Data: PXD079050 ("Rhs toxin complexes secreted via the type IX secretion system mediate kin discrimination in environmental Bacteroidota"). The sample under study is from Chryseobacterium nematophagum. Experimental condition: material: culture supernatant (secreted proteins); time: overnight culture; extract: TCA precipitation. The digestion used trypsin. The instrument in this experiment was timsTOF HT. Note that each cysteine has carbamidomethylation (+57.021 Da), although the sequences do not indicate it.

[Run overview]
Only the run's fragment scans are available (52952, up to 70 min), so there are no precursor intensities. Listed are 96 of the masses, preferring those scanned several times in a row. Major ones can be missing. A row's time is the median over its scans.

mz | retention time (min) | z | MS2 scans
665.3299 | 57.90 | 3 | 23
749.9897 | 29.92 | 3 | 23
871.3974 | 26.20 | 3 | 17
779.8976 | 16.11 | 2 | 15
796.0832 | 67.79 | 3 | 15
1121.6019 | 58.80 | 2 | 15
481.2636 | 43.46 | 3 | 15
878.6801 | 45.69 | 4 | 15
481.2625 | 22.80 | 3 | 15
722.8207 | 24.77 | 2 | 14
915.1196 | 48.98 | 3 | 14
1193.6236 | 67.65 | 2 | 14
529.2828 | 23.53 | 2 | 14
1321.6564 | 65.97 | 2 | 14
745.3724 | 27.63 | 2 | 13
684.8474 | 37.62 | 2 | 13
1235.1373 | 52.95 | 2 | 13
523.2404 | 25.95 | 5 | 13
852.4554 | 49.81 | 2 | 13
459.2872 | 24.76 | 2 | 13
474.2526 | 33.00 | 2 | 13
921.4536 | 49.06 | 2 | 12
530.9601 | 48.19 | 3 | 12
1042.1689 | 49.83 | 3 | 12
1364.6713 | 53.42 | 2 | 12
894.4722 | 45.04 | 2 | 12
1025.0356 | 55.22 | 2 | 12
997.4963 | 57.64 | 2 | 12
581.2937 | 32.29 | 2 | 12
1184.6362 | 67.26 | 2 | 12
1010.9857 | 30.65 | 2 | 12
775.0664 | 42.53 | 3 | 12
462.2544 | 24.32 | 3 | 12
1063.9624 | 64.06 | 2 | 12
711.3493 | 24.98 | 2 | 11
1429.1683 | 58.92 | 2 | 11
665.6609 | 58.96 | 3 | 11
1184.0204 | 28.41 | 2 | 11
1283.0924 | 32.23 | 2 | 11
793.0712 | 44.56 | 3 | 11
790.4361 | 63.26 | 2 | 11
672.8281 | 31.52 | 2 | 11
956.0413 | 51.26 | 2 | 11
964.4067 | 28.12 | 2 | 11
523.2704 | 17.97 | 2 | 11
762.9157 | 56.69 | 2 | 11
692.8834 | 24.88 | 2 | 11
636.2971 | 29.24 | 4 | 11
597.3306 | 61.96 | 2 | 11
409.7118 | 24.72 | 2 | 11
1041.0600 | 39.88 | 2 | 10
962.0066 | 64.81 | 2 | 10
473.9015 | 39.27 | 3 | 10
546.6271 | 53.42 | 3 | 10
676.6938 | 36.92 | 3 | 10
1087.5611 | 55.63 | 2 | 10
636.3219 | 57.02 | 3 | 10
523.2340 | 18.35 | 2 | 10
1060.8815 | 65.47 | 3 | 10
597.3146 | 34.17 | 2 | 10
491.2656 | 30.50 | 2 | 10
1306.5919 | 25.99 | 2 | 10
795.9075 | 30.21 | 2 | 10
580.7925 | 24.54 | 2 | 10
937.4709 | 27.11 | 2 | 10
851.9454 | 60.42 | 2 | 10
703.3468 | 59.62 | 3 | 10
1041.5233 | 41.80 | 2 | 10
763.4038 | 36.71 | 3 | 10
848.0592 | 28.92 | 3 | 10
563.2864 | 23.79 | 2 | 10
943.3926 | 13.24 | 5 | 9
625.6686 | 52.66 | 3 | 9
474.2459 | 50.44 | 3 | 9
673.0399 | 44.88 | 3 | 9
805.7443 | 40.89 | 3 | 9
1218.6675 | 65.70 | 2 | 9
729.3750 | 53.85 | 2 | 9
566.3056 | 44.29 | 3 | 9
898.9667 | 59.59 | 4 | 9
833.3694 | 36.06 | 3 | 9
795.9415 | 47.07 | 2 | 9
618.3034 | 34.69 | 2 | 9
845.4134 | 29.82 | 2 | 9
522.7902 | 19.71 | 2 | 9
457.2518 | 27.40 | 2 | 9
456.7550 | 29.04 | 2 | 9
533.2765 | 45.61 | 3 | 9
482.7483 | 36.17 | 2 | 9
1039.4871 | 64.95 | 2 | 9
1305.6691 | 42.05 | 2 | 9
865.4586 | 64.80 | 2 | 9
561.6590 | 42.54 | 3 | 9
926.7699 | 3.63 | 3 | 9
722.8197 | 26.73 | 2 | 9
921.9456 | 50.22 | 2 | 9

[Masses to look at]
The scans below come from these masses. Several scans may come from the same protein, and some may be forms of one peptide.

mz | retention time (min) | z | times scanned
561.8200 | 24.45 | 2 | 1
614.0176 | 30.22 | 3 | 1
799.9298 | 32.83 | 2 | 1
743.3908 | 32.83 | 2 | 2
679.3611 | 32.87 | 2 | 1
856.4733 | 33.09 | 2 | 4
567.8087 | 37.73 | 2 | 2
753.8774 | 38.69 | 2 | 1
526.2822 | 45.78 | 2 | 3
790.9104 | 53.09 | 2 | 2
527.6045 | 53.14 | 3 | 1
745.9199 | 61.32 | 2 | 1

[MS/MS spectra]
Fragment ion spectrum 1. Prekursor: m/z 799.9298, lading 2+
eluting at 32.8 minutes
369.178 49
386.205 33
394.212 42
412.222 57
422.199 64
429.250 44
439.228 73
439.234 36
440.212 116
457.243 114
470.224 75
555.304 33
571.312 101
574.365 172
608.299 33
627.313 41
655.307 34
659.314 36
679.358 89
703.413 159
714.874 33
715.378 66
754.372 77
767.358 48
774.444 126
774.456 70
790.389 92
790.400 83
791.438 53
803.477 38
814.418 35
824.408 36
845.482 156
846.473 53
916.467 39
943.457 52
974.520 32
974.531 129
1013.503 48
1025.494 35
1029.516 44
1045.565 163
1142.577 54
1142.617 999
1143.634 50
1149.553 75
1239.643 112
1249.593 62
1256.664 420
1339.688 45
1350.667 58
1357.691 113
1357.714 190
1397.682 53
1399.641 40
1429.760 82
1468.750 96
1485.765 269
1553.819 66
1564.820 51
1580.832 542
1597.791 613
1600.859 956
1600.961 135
Putative peptide: IGATNPAEAAEGTIRK
Probability correct: 99%
Peak annotations:
369.178 int PAEA
429.250 a5
439.228 b5-H2O
440.212 b5-NH3
457.243 b5
574.365 y5
608.299 b7-NH3
679.358 y13(2+)
703.413 y6
714.874 y14(2+)
754.372 b8
774.444 y7
845.482 y8
974.531 y9
1025.494 b11
1045.565 y10
1142.617 y11
1239.643 y12-NH3
1256.664 y12
1339.688 y13-H2O
1357.714 y13
1468.750 y15-NH3
1485.765 y15

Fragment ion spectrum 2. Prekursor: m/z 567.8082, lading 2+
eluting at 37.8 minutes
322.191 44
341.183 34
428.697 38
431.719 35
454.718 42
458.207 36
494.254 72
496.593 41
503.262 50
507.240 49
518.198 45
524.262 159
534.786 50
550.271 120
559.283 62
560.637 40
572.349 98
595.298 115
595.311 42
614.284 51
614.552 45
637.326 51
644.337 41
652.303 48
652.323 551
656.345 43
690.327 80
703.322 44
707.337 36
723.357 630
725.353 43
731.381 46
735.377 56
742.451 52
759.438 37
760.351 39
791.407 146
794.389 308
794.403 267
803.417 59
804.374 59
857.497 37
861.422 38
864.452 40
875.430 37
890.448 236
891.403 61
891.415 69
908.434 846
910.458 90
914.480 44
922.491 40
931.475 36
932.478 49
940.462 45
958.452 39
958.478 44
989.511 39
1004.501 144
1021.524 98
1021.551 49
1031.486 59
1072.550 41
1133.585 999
Putative peptide: ILNAAGAYWR
Probability correct: 99%
Peak annotations:
454.718 y8(2+)
507.240 y3-NH3
524.262 y3
559.283 parent-NH3(2+)
595.298 y4
652.323 y5
723.357 y6
794.389 y7
891.415 y8-NH3
908.434 y8
1004.501 y9-NH3
1021.524 y9

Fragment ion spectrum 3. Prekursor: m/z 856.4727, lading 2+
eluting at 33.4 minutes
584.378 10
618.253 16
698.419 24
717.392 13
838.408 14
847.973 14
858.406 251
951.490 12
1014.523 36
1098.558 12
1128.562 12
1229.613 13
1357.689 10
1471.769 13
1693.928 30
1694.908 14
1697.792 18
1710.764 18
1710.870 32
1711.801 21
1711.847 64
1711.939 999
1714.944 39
Putative peptide: KLIGATNPAEAAEGTIR
Probability correct: 90%
Peak annotations:
584.378 b6
698.419 b7
717.392 y7
1014.523 y10
1128.562 y11
1229.613 y12
1711.939 parent

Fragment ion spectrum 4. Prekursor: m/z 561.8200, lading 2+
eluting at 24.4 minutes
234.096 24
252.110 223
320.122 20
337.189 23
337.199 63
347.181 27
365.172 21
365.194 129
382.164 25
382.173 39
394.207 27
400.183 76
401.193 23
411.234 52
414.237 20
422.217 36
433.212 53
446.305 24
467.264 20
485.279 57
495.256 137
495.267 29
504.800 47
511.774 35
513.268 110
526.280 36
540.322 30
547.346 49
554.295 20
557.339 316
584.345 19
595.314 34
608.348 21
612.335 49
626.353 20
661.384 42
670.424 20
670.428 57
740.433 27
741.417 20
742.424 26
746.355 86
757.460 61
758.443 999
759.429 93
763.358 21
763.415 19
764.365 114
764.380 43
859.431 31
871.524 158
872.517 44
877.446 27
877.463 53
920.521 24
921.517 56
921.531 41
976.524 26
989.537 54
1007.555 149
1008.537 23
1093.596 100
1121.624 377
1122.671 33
Putative peptide: GGHIPNTSIVK
Probability correct: 99%
Peak annotations:
234.096 b3-H2O
252.110 b3
337.199 a4
347.181 b4-H2O
365.194 b4
400.183 int PNTS
446.305 y4
504.800 y9(2+)
513.268 int PNTSI
547.346 y5
612.335 int PNTSIV
661.384 y6
740.433 y7-H2O
741.417 y7-NH3
746.355 b8-H2O
758.443 y7
764.365 b8
859.431 b9-H2O
871.524 y8
877.446 b9
976.524 b10

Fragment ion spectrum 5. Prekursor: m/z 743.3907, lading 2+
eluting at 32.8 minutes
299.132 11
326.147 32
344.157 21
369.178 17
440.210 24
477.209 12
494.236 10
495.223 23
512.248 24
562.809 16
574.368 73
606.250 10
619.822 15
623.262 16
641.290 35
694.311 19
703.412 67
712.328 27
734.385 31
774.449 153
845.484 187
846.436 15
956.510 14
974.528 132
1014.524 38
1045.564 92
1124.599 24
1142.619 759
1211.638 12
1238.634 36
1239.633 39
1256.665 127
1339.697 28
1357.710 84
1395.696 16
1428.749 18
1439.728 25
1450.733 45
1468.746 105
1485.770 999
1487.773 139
Against scan 1, the neutral mass is about 113.08 Da lighter. Recurring here: scan 1's y6, y7, y8, y9, y10, y11, y12 and y13. Shifted by that mass: scan 1's b5 to 344.157 (b4 here), b8 to 641.290 (b7 here).
Putative peptide: GATNPAEAAEGTIRK
Probability correct: 99%
Peak annotations:
326.147 b4-H2O
344.157 b4
369.178 int PAEA
494.236 b6-H2O
495.223 b6-NH3
512.248 b6
562.809 y11-H2O(2+)
574.368 y5
641.290 b7
694.311 b8-H2O
703.412 y6
712.328 b8
734.385 parent-H2O(2+)
774.449 y7
845.484 y8
956.510 y9-H2O
974.528 y9
1045.564 y10
1124.599 y11-H2O
1142.619 y11
1239.633 y12-NH3
1256.665 y12
1339.697 y13-H2O
1357.710 y13
1428.749 y14
1485.770 parent

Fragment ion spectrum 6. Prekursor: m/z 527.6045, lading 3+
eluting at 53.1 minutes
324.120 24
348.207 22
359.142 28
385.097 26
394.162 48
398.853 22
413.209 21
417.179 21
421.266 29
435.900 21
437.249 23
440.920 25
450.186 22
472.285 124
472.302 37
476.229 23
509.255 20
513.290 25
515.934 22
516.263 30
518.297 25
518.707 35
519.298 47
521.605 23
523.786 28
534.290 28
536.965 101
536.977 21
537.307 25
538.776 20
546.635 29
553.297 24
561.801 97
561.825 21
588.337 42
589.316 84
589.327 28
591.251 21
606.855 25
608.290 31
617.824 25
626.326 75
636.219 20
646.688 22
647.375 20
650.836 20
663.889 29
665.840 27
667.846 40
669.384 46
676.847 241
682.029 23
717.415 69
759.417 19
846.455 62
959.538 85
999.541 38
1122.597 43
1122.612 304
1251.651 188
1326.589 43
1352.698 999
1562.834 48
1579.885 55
Putative peptide: DLTEYLEKLEEAK
Probability correct: 99%
Peak annotations:
394.162 int TEY
476.229 y4
521.605 parent-H2O(3+)
534.290 int YLEK
553.297 b9(2+)
561.801 y9(2+)
589.316 y5
617.824 b10(2+)
626.326 y10(2+)
667.846 y11-H2O(2+)
676.847 y11(2+)
717.415 y6
846.455 y7
959.538 y8
1122.597 y9
1251.651 y10
1352.698 y11

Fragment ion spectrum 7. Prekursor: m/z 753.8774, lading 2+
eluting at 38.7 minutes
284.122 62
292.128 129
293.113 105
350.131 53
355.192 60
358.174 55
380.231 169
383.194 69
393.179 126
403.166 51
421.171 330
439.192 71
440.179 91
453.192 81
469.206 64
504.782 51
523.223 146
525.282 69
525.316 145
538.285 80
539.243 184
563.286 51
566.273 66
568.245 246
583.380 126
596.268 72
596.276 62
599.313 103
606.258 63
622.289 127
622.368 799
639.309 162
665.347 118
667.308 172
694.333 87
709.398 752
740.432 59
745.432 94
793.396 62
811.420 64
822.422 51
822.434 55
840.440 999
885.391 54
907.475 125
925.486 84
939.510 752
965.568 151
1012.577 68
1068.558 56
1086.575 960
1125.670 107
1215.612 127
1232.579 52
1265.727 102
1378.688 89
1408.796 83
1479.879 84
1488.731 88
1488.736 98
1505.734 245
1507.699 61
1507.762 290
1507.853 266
Putative peptide: AGYEFVMSPHIGAK
Probability correct: 99%
Peak annotations:
292.128 b3
293.113 int YE
393.179 a4
403.166 b4-H2O
421.171 b4
440.179 int YEF
453.192 int MSPH
525.316 y5
568.245 b5
599.313 y11-H2O(2+)
622.368 y6
639.309 a6
667.308 b6
709.398 y7
822.434 y8-H2O
840.440 y8
885.391 b8
939.510 y9
1068.558 y10-H2O
1086.575 y10
1215.612 y11
1232.579 b11
1378.688 y12

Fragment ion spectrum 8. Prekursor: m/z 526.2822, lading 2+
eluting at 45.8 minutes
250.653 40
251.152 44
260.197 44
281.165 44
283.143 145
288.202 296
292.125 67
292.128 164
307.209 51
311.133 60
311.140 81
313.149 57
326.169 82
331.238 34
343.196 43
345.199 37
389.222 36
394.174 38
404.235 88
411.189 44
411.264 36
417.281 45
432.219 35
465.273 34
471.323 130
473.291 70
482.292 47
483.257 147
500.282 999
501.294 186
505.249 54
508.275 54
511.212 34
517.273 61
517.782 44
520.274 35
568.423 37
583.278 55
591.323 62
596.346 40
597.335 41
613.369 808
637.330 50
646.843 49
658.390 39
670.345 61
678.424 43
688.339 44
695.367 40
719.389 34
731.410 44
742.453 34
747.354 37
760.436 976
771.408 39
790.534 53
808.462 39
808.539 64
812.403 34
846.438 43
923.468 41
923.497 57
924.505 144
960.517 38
Putative peptide: GAYFLPDIR
Probability correct: 99%
Peak annotations:
283.143 int YF-CO
288.202 y2
292.128 b3
311.140 int YF
326.169 int LPD
483.257 y4-NH3
500.282 y4
517.273 parent-H2O(2+)
596.346 y5-NH3
613.369 y5
760.436 y6
923.497 y7

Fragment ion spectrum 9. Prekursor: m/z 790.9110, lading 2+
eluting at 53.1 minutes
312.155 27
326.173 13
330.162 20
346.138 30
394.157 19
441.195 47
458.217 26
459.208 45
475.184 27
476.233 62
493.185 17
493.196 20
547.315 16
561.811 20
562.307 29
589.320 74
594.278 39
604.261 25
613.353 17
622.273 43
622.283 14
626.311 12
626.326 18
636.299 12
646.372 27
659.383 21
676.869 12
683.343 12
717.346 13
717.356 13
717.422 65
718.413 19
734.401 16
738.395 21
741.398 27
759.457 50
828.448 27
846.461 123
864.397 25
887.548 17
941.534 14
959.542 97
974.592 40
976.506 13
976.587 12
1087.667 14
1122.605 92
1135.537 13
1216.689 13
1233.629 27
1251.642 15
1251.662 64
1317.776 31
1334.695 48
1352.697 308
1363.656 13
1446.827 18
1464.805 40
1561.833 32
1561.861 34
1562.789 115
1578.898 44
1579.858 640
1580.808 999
The same neutral mass as scan 6, at another charge and at about the same time. The peaks in common include scan 6's y6, y7, y8, y9, y9(2+), y10, y10(2+) and y11.
Putative peptide: DLTEYLEKLEEAK
Probability correct: 99%
Peak annotations:
312.155 b3-H2O
330.162 b3
441.195 b4-H2O
458.217 y4-H2O
459.208 b4
476.233 y4
561.811 y9(2+)
589.320 y5
594.278 a5
604.261 b5-H2O
622.273 b5
626.326 y10(2+)
717.346 b6-H2O
717.422 y6
828.448 y7-H2O
846.461 y7
864.397 b7
941.534 y8-H2O
959.542 y8
1122.605 y9
1233.629 y10-H2O
1251.642 y10
1334.695 y11-H2O
1352.697 y11
1363.656 b11
1580.808 parent

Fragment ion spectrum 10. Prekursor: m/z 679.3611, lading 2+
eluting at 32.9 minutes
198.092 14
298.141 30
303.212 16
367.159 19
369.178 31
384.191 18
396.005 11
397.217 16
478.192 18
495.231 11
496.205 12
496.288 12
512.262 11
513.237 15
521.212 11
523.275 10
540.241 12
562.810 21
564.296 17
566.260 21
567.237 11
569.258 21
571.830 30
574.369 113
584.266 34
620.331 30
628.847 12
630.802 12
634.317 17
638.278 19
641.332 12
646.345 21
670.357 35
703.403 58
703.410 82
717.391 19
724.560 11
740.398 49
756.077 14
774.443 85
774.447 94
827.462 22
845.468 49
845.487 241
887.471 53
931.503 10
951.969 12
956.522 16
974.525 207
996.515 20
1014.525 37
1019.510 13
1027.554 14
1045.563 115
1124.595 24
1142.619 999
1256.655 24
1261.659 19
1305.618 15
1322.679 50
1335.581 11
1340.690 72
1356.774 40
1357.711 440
Relative to scan 5, the neutral mass is about 128.06 Da lighter. Shared peaks include scan 5's y5, y6, y7, y8, y9, y10, y11 and y12. Moved by the same mass: that scan's b6 to 384.191 (b4 here), b7 to 513.237 (b5 here), b8 to 584.266 (b6 here).
Putative peptide: TNPAEAAEGTIRK
Probability correct: 99%
Peak annotations:
298.141 int PAE
303.212 y2
367.159 b4-NH3
369.178 int PAEA
384.191 b4
496.205 b5-NH3
513.237 b5
523.275 y10(2+)
562.810 y11-H2O(2+)
566.260 b6-H2O
567.237 b6-NH3
569.258 int PAEAAE
574.369 y5
584.266 b6
620.331 y12-NH3(2+)
638.278 b7-NH3
670.357 parent-H2O(2+)
703.410 y6
774.447 y7
827.462 y8-H2O
845.487 y8
956.522 y9-H2O
974.525 y9
1027.554 y10-H2O
1045.563 y10
1124.595 y11-H2O
1142.619 y11
1256.655 y12
1357.711 parent

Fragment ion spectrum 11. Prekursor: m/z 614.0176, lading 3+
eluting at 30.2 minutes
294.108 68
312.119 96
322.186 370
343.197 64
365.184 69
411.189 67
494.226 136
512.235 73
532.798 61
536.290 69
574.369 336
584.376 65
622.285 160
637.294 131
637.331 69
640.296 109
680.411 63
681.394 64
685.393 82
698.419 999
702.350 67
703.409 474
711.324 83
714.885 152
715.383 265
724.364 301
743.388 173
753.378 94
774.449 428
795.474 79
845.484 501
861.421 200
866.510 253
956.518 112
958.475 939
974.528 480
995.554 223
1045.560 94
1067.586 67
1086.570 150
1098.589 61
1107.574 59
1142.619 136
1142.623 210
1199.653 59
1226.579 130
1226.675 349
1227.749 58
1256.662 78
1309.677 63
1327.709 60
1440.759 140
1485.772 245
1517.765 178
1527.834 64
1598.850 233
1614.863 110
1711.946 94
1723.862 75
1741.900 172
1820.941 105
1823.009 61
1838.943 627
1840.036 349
Relative to scan 3, the neutral mass is about 128.10 Da heavier. Recurring here: that scan's b6 and b7. Moved by the same mass: scan 3's y7 to 845.484 (y8 here), y10 to 1142.619 (y11 here), y11 to 1256.662 (y12 here).
Putative peptide: KLIGATNPAEAAEGTIRK
Probability correct: 99%
Peak annotations:
343.197 int IGAT
574.369 y5
584.376 b6
680.411 b7-H2O
681.394 b7-NH3
685.393 y6-H2O
698.419 b7
703.409 y6
743.388 y15(2+)
774.449 y7
795.474 b8
845.484 y8
866.510 b9
956.518 y9-H2O
974.528 y9
995.554 b10
1045.560 y10
1142.619 y11
1256.662 y12
1485.772 y15
1598.850 y16
1711.946 y17
1840.036 parent

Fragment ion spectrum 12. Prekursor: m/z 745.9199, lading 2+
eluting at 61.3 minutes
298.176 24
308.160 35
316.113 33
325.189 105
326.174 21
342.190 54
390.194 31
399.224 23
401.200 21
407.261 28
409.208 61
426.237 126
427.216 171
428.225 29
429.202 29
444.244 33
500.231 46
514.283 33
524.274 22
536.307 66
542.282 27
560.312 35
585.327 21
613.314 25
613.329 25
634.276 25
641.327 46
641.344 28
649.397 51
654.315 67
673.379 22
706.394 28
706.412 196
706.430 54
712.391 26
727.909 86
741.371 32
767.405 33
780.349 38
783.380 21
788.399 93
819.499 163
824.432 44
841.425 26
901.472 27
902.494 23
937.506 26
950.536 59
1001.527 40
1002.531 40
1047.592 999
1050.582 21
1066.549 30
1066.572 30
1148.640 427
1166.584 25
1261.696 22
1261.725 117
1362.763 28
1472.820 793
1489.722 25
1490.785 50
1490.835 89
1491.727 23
Putative peptide: QTITPMLGLEFLK
Probability correct: 99%
Peak annotations:
325.189 b3-H2O
326.174 b3-NH3
407.261 y3
426.237 b4-H2O
427.216 b4-NH3
444.244 b4
524.274 b5-NH3
536.307 y4
649.397 y5
673.379 y12-NH3(2+)
706.412 y6
767.405 b7-H2O
819.499 y7
824.432 b8-H2O
937.506 b9-H2O
950.536 y8
1047.592 y9
1066.549 b10-H2O
1148.640 y10
1261.725 y11
1362.763 y12
1490.835 parent

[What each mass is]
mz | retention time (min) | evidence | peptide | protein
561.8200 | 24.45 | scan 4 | GGHIPNTSIVK | thrS
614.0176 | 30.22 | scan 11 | KLIGATNPAEAAEGTIRK | ndk
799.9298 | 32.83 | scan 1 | IGATNPAEAAEGTIRK | ndk
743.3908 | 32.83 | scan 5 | GATNPAEAAEGTIRK | ndk
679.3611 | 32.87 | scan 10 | TNPAEAAEGTIRK | ndk
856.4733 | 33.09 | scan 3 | KLIGATNPAEAAEGTIR | ndk
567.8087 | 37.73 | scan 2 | ILNAAGAYWR | thrS
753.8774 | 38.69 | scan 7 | AGYEFVMSPHIGAK | thrS
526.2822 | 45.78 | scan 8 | GAYFLPDIR | Porin (A0A3M7L9D2)
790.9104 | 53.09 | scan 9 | DLTEYLEKLEEAK | thrS
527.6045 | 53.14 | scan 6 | DLTEYLEKLEEAK | thrS
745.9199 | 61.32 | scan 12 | QTITPMLGLEFLK | Porin (A0A3M7L9D2)

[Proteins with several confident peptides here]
- Scans 1, 3, 5, 10 and 11: 5 peptides of Nucleoside diphosphate kinase (ndk, A0A3M7LCC5). These scans cover residues 87-104 of its 138 residues.
- Scans 2, 4, 6, 7 and 9: 4 peptides of Threonine--tRNA ligase (thrS, A0A3M7LC46). These scans cover residues 181-191, 195-204, 225-237 and 286-299 of its 639 residues.
- Scans 8 and 12: 2 peptides of Porin (D1632_07100, A0A3M7L9D2). These scans cover residues 295-303 and 335-347 of its 385 residues.